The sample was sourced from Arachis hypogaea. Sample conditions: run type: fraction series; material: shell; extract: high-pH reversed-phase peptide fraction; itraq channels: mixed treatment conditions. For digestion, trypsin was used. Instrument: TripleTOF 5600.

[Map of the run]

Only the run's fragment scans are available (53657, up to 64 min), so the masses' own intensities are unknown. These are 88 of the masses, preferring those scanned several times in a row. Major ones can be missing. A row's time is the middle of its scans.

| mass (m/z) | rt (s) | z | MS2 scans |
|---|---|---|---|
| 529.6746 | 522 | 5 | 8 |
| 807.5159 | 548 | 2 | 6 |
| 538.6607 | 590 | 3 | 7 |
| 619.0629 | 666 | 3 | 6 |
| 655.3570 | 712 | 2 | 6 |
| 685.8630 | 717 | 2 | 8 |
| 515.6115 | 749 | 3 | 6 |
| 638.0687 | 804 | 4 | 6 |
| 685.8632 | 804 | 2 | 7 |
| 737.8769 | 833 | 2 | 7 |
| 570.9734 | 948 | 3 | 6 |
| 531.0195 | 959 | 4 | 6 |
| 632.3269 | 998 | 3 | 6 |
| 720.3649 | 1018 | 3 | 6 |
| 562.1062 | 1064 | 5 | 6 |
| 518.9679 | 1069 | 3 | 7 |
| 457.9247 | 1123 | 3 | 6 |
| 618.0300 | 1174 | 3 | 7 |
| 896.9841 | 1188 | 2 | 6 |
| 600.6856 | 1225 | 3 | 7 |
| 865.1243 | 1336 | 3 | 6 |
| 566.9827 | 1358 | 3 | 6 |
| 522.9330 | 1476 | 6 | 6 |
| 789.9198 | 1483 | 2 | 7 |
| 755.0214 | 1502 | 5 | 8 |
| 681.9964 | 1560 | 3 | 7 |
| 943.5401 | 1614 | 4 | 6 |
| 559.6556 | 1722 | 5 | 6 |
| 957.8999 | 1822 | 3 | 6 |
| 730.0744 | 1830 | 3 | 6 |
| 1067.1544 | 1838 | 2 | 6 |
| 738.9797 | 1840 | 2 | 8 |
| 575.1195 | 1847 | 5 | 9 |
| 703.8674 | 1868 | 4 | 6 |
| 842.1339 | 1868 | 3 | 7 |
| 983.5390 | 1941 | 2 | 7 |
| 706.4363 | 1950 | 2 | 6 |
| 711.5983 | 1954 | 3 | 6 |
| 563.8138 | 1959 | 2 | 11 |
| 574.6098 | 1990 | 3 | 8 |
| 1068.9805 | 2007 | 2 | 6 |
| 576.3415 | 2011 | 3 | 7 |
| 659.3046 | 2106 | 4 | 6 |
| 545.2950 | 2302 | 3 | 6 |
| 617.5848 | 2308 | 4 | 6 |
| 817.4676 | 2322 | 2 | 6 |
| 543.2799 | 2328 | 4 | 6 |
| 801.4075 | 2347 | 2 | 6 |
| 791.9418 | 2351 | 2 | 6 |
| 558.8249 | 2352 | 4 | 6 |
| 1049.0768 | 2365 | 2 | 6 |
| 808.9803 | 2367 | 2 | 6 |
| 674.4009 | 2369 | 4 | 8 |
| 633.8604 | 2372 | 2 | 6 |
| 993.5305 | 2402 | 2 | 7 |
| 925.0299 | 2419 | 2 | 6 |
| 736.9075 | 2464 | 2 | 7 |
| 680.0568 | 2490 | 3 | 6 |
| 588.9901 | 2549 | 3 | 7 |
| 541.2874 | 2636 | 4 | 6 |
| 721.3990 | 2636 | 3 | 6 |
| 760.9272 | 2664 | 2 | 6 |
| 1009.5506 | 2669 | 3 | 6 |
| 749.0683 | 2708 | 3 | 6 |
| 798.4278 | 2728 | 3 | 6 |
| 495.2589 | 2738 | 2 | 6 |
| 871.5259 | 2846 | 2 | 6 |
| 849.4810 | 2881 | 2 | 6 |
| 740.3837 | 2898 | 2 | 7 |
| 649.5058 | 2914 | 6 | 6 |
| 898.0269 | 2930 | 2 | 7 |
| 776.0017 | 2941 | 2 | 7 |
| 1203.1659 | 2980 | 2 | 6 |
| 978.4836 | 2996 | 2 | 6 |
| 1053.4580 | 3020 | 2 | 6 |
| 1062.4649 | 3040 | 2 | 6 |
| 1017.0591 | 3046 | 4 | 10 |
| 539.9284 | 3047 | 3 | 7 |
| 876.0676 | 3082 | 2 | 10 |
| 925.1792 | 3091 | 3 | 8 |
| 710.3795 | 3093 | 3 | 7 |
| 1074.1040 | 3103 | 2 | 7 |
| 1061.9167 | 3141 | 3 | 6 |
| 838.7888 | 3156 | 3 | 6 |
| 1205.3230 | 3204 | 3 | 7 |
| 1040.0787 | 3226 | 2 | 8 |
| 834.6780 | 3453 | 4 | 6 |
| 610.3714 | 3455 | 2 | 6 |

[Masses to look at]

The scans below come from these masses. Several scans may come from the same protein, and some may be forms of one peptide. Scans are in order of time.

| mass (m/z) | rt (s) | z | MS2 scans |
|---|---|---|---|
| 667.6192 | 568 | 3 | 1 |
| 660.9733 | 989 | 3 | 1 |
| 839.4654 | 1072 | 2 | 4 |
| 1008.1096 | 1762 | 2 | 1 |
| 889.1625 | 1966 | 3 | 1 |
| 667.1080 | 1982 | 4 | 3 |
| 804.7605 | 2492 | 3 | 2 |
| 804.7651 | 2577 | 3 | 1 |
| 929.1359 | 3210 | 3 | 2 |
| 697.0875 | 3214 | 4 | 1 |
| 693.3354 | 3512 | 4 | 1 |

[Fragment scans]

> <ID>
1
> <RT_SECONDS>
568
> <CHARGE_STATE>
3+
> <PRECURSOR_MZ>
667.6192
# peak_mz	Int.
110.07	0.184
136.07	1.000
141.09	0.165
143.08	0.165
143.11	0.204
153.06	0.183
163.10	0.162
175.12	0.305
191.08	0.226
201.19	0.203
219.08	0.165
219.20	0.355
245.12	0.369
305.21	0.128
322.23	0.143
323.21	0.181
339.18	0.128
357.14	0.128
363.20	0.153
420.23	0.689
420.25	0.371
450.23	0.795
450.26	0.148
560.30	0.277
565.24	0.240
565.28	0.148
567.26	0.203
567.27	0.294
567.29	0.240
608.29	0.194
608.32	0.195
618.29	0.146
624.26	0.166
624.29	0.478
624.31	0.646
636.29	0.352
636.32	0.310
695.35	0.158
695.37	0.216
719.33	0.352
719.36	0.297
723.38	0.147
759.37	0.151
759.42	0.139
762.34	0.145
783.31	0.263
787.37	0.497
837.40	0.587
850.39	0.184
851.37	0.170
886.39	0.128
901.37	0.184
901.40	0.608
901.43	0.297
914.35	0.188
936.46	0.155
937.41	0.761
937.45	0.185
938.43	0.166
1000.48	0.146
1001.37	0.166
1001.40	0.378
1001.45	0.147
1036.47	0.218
ID: [iTRAQ8plex]-DM[Oxidation]GYNVSMM[Oxidation]ADSTSR
Conf.: 70%
Lower-ranked matches: [iTRAQ8plex]-DM[Oxidation]GYNVSM[Oxidation]MADSTSR 30%
From: V-type proton ATPase catalytic subunit A (Ahy_A04g021649, A0A445DLJ6)
Ion assignments for the leading candidate: 136.07: immonium Y, 245.12: y_2-NH3, 305.21: intact tag, 363.20: y_3, 420.23: b_1, 450.23: y_4, 560.30: b_3-CH4SO, 567.27: b_2, 618.29: y_6-H2O, 624.31: b_3, 636.29: y_6, 719.33: y_7-CH4SO, 787.37: b_4, 837.40: b_5-CH4SO, 901.40: b_5, 1000.48: b_6, 1001.40: y_9, 1036.47: y_10-CH4SO

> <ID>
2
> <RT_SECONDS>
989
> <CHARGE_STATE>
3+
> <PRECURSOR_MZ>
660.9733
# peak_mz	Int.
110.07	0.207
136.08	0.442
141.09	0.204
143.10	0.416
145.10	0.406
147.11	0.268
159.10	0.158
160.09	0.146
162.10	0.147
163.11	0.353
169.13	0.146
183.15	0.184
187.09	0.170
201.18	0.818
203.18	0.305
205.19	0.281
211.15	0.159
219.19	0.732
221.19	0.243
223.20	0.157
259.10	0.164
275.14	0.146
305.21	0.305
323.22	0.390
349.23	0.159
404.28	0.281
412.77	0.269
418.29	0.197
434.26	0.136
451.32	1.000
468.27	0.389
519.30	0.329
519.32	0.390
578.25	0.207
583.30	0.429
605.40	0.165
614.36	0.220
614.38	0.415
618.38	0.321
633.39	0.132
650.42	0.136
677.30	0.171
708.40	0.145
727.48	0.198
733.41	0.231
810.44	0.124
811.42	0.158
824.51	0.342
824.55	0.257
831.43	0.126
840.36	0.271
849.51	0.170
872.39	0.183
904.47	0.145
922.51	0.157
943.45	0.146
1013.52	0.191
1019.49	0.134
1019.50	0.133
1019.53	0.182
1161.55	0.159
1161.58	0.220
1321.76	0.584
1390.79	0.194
ID: [iTRAQ8plex]-YSN[Deamidated]SDAVVYVGC[Carbamidomethyl]GER
Conf.: 45%
From: V-type proton ATPase catalytic subunit A (Ahy_A04g021649, A0A445DLJ6), if the peptide is right
Ion assignments: 136.08: immonium Y, 305.21: intact tag, 468.27: b_1, 677.30: y_6, 840.36: y_7, 872.39: b_5

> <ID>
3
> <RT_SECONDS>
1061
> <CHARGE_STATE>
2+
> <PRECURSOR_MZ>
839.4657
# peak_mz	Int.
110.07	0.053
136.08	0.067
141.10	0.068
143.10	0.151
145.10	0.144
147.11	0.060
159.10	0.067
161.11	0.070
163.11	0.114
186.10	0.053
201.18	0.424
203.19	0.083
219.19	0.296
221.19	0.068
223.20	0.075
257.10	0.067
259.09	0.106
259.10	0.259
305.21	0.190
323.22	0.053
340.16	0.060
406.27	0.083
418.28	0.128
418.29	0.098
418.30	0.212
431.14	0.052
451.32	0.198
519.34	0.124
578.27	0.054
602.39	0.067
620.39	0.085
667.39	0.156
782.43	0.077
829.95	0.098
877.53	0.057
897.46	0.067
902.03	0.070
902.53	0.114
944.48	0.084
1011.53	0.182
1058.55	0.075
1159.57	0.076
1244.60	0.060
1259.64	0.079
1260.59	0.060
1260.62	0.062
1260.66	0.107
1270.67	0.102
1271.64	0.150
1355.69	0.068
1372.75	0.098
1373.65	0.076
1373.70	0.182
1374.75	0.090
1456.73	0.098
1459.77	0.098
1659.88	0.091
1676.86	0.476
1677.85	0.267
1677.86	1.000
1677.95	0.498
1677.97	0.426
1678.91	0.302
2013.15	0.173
ID: [iTRAQ8plex]-LTTFEDSEK[iTRAQ8plex]
Conf.: 90%
From: V-type proton ATPase catalytic subunit A (Ahy_A04g021649, A0A445DLJ6)
Ion assignments: 305.21: intact tag, 418.29: b_1, 451.32: y_1, 519.34: b_2, 602.39: b_3-H2O, 620.39: b_3, 667.39: y_3, 782.43: y_4, 1011.53: b_6, 1058.55: y_6, 1159.57: y_7, 1260.62: y_8

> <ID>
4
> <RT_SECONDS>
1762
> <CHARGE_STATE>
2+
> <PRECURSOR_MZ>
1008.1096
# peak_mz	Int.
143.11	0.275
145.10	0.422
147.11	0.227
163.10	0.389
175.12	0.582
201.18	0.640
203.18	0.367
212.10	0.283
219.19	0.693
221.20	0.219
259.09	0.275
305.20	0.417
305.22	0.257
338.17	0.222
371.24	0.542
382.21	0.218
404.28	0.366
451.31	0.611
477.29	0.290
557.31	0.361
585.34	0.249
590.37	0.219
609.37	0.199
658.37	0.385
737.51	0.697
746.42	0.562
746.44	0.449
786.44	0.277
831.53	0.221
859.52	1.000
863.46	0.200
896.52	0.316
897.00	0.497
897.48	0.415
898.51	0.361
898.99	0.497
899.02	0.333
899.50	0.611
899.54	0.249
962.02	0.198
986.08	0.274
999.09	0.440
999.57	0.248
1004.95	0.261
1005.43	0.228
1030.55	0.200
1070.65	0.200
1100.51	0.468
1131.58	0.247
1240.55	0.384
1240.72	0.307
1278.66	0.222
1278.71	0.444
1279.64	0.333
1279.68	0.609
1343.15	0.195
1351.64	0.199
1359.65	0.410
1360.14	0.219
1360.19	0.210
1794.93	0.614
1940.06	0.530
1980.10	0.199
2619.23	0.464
ID: [iTRAQ8plex]-K[iTRAQ8plex]FTMLQTWPVR
Conf.: 99%
From: V-type proton ATPase catalytic subunit A (Ahy_A04g021649, A0A445DLJ6)
Ion assignments: 175.12: y_1, 371.24: y_3, 557.31: y_4, 658.37: y_5, 737.51: b_1, 786.44: y_6, 899.50: y_7, 999.09: prec-H2O 2+, 999.57: prec-NH3 2+, 1030.55: y_8, 1131.58: y_9, 1278.66: y_10
Apparently also in the isolation window: [iTRAQ8plex]-VQVDIPNVALEGNEEDDDEGEK[iTRAQ8plex] [z=3] - 859.52: b_5, 1240.55: y_8, 1240.72: b_9, 2619.23: y_21

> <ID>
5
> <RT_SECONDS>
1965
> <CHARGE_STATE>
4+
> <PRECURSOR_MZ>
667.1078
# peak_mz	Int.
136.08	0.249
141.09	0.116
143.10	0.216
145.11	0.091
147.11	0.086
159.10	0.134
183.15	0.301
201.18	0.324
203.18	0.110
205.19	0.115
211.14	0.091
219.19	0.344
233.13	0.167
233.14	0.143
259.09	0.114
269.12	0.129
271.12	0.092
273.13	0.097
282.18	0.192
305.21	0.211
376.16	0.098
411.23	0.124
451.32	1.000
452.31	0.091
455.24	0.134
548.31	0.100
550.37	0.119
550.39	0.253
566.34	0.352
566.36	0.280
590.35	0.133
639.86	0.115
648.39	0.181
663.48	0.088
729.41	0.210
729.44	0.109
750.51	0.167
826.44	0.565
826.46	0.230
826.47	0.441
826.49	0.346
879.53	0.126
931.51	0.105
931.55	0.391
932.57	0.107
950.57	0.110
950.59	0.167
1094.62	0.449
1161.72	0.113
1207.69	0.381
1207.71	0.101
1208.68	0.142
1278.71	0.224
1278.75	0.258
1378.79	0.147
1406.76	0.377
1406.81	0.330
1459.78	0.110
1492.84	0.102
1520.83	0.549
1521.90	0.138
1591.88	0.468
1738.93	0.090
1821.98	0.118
ID: [iTRAQ8plex]-LLREDYLAQNAFTPYDK[iTRAQ8plex]
Conf.: 99%
From: V-type proton ATPase catalytic subunit A (Ahy_A04g021649, A0A445DLJ6)
Ion assignments: 136.08: immonium Y, 305.21: intact tag, 451.32: y_1, 566.34: y_2, 729.41: y_3, 826.46: y_4, 931.55: b_5, 1094.62: b_6, 1207.69: b_7, 1278.75: b_8, 1378.79: a_9, 1406.81: b_9, 1492.84: a_10, 1520.83: b_10, 1591.88: b_11, 1738.93: b_12, 1821.98: b_13-H2O

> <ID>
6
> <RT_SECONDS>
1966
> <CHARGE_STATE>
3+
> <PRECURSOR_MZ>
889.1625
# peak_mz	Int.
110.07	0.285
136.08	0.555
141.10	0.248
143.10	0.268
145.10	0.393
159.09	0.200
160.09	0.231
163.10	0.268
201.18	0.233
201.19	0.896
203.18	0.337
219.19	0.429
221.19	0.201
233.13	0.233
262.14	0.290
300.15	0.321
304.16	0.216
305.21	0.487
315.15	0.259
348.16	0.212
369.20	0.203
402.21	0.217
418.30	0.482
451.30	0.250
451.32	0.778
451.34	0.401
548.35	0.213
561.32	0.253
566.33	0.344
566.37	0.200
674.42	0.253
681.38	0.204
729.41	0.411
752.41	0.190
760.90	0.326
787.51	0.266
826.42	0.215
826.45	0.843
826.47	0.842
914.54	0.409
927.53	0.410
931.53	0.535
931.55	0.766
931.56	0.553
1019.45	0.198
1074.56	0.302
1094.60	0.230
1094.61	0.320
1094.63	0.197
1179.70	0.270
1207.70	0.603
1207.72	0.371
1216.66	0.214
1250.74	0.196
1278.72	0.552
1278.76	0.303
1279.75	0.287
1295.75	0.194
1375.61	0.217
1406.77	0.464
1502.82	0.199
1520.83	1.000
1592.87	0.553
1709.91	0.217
The same neutral mass as scan 5, at another charge and at about the same time. The peaks in common include that scan's b_5, b_6, b_7, b_8, b_10, y_1, y_3 and y_4.
ID: [iTRAQ8plex]-LLREDYLAQNAFTPYDK[iTRAQ8plex]
Conf.: 99%
From: V-type proton ATPase catalytic subunit A (Ahy_A04g021649, A0A445DLJ6)
Ion assignments: 136.08: immonium Y, 305.21: intact tag, 418.30: b_1, 451.32: y_1, 548.35: y_2-H2O, 729.41: y_3, 752.41: b_10-NH3 2+, 826.47: y_4, 914.54: b_5-NH3, 931.55: b_5, 1074.56: y_6, 1094.61: b_6, 1179.70: a_7, 1207.70: b_7, 1250.74: a_8, 1278.72: b_8, 1406.77: b_9, 1502.82: b_10-H2O, 1520.83: b_10

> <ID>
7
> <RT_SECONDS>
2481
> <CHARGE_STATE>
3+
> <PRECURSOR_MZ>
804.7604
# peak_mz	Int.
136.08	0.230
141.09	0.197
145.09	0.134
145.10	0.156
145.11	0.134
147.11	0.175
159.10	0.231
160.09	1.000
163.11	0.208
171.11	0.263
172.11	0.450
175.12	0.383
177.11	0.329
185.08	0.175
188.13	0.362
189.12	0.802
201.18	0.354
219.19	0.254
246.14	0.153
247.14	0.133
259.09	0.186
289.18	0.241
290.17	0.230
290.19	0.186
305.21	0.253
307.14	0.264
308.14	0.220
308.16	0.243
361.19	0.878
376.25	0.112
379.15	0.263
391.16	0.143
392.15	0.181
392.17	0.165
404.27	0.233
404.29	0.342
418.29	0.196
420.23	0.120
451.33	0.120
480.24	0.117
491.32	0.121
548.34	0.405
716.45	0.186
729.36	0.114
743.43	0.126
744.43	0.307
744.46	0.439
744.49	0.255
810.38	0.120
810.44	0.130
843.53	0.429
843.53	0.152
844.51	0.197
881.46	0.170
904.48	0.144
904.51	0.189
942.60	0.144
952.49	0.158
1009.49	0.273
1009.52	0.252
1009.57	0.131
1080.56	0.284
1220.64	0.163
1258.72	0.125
ID: [iTRAQ8plex]-VSGPVVVADGM[Oxidation]AGAAMYELVR
Conf.: 99%
From: V-type proton ATPase catalytic subunit A (Ahy_A04g021649, A0A445DLJ6)
Ion assignments: 136.08: immonium Y, 175.12: y_1, 404.29: b_1, 491.32: b_2, 548.34: b_3, 744.46: b_5, 843.53: b_6, 881.46: y_7, 942.60: b_7, 952.49: y_8, 1009.52: y_9, 1080.56: y_10

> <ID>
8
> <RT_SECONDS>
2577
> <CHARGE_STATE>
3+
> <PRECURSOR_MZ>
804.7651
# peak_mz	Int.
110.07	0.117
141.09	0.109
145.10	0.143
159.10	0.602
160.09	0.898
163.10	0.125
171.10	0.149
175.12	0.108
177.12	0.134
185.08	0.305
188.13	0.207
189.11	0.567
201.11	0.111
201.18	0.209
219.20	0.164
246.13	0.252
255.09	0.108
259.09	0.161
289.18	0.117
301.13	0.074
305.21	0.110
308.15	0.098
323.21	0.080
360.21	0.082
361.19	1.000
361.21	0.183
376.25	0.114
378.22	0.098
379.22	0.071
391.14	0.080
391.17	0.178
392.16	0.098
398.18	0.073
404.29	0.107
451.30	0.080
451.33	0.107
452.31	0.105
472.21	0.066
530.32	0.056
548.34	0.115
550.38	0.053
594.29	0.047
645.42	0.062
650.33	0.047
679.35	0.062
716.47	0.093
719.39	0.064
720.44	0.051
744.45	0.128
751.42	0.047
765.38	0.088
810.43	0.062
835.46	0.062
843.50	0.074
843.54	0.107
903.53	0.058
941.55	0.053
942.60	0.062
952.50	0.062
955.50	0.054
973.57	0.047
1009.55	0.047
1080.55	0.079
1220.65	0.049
Same precursor as scan 7, but 2 min later. Shared peaks include that scan's b_1, b_3, b_5, b_6, b_7, y_1, y_8 and y_10.
ID: [iTRAQ8plex]-VSGPVVVADGM[Oxidation]AGAAMYELVR
Conf.: 90%
From: V-type proton ATPase catalytic subunit A (Ahy_A04g021649, A0A445DLJ6)
Ion assignments: 175.12: y_1, 305.21: intact tag, 404.29: b_1, 530.32: b_3-H2O, 548.34: b_3, 716.47: a_5, 744.45: b_5, 810.43: y_6, 843.54: b_6, 942.60: b_7, 952.50: y_8, 1080.55: y_10

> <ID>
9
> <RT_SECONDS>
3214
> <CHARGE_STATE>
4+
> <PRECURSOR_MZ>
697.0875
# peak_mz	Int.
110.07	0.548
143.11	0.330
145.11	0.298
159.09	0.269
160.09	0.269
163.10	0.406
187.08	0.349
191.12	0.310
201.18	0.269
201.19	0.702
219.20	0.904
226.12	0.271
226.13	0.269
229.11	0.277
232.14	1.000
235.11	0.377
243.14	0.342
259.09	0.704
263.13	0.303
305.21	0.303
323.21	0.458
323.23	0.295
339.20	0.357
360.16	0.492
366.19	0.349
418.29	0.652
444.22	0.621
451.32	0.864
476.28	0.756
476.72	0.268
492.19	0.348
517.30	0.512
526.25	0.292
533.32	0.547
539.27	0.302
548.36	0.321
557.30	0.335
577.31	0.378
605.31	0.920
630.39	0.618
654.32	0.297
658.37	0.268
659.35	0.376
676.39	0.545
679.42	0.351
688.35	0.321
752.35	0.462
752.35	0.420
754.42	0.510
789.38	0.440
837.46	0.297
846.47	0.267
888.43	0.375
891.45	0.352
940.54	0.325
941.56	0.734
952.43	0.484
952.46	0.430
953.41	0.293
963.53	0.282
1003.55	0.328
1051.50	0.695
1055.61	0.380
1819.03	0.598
ID: [iTRAQ8plex]-GNEM[Oxidation]AEVLMDFPQLTMTLPDGR
Conf.: 90%
From: V-type proton ATPase catalytic subunit A (Ahy_A04g021649, A0A445DLJ6)
Ion assignments: 232.14: y_2, 305.21: intact tag, 339.20: int(PQL), 444.22: y_4, 476.28: b_2, 557.30: y_5, 577.31: a_3, 605.31: b_3, 688.35: y_12 2+, 752.35: b_4, 789.38: y_7, 888.43: b_6-CH4SO, 952.43: b_6, 1051.50: b_7

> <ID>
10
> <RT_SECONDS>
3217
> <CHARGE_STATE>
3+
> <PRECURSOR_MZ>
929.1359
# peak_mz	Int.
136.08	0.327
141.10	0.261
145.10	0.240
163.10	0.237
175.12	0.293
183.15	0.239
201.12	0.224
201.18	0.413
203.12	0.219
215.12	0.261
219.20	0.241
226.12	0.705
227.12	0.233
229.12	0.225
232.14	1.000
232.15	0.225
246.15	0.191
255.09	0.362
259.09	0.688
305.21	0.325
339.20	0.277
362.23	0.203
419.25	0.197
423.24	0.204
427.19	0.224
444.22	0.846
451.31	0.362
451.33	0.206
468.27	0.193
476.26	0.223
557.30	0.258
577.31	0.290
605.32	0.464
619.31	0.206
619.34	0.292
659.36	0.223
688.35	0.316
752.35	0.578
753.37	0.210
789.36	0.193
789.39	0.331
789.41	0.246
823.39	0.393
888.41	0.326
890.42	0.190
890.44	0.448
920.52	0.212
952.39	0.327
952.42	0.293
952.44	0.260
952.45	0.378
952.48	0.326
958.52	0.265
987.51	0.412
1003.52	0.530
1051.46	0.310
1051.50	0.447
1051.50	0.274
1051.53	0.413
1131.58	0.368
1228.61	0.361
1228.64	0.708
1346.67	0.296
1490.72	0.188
The same neutral mass as scan 9, in a different charge state and at about the same time. The peaks in common include scan 9's b_4, b_6, b_7, y_2, y_4, y_5, y_7 and y_12 2+.
ID: [iTRAQ8plex]-GNEM[Oxidation]AEVLMDFPQLTMTLPDGR
Conf.: 99%
From: V-type proton ATPase catalytic subunit A (Ahy_A04g021649, A0A445DLJ6)
Ion assignments: 175.12: y_1, 232.14: y_2, 305.21: intact tag, 339.20: int(PQL), 427.19: y_4-NH3, 444.22: y_4, 557.30: y_5, 605.32: b_3, 688.35: y_12 2+, 752.35: b_4, 789.39: y_7, 823.39: b_5, 890.44: y_8, 952.44: b_6, 987.51: b_7-CH4SO, 1003.52: y_9, 1051.50: b_7, 1131.58: y_10, 1228.64: y_11, 1490.72: y_13

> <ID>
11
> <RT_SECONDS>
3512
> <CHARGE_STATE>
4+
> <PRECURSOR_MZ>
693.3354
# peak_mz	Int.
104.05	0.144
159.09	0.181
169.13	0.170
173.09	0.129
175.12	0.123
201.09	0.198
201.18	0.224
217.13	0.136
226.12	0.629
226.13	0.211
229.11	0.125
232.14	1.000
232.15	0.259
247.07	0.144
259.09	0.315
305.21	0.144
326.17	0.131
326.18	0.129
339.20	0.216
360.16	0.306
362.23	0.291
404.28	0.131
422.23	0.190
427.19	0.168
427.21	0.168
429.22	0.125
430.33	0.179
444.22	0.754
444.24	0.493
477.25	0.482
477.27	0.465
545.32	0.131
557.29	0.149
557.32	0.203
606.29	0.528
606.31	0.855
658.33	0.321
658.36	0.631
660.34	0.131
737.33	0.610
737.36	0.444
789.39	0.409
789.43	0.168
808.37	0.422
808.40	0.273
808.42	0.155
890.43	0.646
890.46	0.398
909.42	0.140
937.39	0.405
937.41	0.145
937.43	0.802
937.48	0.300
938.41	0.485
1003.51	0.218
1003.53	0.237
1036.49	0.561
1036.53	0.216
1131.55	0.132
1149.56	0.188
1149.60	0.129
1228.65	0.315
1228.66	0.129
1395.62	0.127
Relative to scan 9, the neutral mass is about 15.01 Da lighter. Recurring here: scan 9's y_2, y_4 and y_7. Shifted by that mass: that scan's b_4 to 737.36, b_6 to 937.43, b_7 to 1036.49.
ID: [iTRAQ8plex]-GN[Deamidated]EMAEVLMDFPQLTMTLPDGR
Conf.: 99%
From: V-type proton ATPase catalytic subunit A (Ahy_A04g021649, A0A445DLJ6)
Ion assignments: 104.05: immonium M, 175.12: y_1, 201.09: int(AE), 226.12: int(PQ), 232.14: y_2, 247.07: int(MD), 305.21: intact tag, 362.23: b_1, 427.19: y_4-NH3, 444.22: y_4, 477.25: b_2, 557.29: y_10-H2O 2+, 606.31: b_3, 658.36: y_6, 737.36: b_4, 789.39: y_7, 808.37: b_5, 890.43: y_8, 909.42: a_6, 937.43: b_6, 1003.53: y_9, 1036.49: b_7, 1131.55: b_8-H2O, 1149.56: b_8, 1228.65: y_11, 1395.62: b_10

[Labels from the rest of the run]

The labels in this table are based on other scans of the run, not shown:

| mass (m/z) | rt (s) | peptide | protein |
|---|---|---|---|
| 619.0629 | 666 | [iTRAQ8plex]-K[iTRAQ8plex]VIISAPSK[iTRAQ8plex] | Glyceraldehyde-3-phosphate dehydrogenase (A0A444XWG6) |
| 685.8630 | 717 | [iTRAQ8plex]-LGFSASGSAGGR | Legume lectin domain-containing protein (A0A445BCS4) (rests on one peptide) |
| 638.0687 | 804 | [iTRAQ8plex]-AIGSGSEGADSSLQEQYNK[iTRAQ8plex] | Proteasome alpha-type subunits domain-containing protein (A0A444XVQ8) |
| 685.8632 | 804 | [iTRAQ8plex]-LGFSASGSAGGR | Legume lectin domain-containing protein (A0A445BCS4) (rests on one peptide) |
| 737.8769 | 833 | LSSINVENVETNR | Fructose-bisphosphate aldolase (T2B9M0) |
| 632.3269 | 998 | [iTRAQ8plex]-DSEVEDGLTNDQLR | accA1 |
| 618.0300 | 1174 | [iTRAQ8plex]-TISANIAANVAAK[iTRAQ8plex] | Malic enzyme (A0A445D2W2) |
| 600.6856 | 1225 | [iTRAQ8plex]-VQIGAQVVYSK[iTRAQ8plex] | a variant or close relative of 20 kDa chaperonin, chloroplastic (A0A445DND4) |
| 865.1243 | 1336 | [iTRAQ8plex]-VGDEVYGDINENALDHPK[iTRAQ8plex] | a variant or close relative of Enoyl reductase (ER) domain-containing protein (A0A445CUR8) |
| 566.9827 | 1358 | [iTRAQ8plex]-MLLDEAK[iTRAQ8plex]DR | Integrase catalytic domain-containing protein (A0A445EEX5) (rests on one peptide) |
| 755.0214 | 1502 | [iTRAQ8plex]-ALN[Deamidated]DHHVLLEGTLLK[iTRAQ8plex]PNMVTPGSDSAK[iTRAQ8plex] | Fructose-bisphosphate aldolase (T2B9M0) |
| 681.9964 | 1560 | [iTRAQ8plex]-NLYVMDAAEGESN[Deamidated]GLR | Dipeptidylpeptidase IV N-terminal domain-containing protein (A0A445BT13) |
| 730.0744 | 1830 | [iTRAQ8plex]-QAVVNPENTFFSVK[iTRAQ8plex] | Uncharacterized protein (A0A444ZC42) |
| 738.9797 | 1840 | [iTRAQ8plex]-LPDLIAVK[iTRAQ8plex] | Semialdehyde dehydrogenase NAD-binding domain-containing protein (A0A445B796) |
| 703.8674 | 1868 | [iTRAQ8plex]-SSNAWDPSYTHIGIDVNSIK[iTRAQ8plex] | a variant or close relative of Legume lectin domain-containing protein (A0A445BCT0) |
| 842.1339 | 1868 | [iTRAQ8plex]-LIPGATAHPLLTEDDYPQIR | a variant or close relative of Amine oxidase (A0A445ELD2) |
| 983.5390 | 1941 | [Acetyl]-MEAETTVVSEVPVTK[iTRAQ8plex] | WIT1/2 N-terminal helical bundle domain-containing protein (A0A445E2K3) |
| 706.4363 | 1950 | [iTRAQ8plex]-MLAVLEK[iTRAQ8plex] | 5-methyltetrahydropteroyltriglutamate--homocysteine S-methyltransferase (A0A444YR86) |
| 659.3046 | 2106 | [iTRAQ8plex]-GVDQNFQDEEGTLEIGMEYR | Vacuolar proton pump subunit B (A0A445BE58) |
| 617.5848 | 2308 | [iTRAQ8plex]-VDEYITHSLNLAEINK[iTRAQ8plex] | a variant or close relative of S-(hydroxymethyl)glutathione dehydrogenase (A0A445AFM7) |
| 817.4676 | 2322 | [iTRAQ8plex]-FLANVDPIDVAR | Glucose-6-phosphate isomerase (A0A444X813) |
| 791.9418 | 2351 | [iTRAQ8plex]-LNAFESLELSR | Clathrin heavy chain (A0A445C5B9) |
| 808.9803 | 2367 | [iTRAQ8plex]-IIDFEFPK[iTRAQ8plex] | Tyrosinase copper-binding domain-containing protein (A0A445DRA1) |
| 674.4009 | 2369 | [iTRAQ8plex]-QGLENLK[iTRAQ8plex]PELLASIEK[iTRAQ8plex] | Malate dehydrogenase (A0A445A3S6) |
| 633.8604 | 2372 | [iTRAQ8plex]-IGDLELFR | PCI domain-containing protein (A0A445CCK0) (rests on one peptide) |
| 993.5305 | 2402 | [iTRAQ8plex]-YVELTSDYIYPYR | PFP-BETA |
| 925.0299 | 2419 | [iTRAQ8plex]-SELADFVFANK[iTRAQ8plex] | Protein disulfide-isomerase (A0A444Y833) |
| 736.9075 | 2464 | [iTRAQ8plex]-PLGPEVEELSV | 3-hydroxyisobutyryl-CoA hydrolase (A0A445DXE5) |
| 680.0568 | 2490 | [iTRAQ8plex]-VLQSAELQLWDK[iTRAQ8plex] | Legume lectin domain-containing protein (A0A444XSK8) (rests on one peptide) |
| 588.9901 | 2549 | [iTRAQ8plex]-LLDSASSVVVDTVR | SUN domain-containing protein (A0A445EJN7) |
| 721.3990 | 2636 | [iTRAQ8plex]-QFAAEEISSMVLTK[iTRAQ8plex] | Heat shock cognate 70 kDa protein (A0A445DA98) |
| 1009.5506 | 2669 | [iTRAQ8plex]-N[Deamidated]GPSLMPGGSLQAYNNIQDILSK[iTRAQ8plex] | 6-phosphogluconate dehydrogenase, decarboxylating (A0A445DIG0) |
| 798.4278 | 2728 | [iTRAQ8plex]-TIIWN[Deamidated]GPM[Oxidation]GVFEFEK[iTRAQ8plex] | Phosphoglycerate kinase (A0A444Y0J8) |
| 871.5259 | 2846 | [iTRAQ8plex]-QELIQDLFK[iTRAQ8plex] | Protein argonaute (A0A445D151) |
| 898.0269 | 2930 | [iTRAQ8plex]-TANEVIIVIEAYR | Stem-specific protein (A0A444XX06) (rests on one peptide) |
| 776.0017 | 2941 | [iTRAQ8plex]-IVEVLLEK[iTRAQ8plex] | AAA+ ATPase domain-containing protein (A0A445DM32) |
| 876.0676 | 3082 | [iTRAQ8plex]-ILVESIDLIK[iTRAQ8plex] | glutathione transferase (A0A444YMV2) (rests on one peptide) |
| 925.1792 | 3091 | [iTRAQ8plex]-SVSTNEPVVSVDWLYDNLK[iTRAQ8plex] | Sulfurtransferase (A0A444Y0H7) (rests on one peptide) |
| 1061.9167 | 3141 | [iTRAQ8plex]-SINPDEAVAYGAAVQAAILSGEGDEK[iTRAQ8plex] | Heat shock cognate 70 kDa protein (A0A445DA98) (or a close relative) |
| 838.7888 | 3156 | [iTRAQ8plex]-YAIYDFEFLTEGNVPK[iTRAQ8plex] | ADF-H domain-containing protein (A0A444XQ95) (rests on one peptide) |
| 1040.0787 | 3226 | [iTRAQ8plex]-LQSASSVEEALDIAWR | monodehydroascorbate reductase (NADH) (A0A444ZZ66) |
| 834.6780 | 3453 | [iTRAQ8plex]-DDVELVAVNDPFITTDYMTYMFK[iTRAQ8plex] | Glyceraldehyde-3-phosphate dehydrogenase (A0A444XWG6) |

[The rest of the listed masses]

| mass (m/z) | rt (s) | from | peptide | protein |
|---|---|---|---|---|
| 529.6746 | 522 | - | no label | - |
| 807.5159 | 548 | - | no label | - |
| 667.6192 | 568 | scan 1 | [iTRAQ8plex]-DM[Oxidation]GYNVSMM[Oxidation]ADSTSR (site uncertain) | V-type proton ATPase catalytic subunit A (A0A445DLJ6) |
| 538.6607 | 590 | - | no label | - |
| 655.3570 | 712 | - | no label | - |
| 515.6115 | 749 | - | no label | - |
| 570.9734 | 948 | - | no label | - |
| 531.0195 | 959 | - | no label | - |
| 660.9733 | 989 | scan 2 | [iTRAQ8plex]-YSN[Deamidated]SDAVVYVGC[Carbamidomethyl]GER (only a guess) | V-type proton ATPase catalytic subunit A (A0A445DLJ6), if the peptide is right |
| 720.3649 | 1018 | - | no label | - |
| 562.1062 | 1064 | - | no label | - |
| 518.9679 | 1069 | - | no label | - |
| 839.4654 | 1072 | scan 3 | [iTRAQ8plex]-LTTFEDSEK[iTRAQ8plex] | V-type proton ATPase catalytic subunit A (A0A445DLJ6) |
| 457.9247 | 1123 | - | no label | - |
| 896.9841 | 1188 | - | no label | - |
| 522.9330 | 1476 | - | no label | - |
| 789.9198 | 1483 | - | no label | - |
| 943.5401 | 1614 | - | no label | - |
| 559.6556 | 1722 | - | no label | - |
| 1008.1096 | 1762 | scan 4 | [iTRAQ8plex]-K[iTRAQ8plex]FTMLQTWPVR | V-type proton ATPase catalytic subunit A (A0A445DLJ6) |
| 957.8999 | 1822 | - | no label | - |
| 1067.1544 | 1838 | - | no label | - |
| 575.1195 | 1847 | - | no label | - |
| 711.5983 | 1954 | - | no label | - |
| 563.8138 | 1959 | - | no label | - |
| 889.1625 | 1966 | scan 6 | [iTRAQ8plex]-LLREDYLAQNAFTPYDK[iTRAQ8plex] | V-type proton ATPase catalytic subunit A (A0A445DLJ6) |
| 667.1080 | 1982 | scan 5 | [iTRAQ8plex]-LLREDYLAQNAFTPYDK[iTRAQ8plex] | V-type proton ATPase catalytic subunit A (A0A445DLJ6) |
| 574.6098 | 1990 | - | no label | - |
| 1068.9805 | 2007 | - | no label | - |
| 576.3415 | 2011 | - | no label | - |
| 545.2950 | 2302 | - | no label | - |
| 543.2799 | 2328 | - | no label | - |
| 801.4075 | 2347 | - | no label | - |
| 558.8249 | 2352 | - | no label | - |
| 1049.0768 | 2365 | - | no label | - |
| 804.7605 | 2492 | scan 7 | [iTRAQ8plex]-VSGPVVVADGM[Oxidation]AGAAMYELVR | V-type proton ATPase catalytic subunit A (A0A445DLJ6) |
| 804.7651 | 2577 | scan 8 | [iTRAQ8plex]-VSGPVVVADGM[Oxidation]AGAAMYELVR | V-type proton ATPase catalytic subunit A (A0A445DLJ6) |
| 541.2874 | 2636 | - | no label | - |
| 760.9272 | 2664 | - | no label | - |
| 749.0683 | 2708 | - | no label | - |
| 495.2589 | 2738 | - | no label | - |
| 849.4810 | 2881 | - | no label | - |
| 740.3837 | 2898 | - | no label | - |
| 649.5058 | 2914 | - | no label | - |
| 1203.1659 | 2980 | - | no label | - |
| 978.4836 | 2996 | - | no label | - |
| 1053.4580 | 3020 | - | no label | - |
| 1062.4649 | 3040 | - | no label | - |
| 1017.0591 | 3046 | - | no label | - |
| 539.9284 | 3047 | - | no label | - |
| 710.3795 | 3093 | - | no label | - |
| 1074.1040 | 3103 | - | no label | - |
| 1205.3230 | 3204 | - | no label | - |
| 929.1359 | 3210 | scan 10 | [iTRAQ8plex]-GNEM[Oxidation]AEVLMDFPQLTMTLPDGR | V-type proton ATPase catalytic subunit A (A0A445DLJ6) |
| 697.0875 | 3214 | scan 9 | [iTRAQ8plex]-GNEM[Oxidation]AEVLMDFPQLTMTLPDGR | V-type proton ATPase catalytic subunit A (A0A445DLJ6) |
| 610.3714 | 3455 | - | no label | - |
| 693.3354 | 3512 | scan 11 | [iTRAQ8plex]-GN[Deamidated]EMAEVLMDFPQLTMTLPDGR | V-type proton ATPase catalytic subunit A (A0A445DLJ6) |

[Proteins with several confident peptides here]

- Scans 1, 3, 4, 5, 6, 7, 8, 9, 10 and 11: 6 peptides of V-type proton ATPase catalytic subunit A (Ahy_A04g021649, A0A445DLJ6). These scans cover residues 93-101, 111-131, 288-298, 367-388, 426-440 and 601-617 of its 707 residues. Scan 2 may belong here too.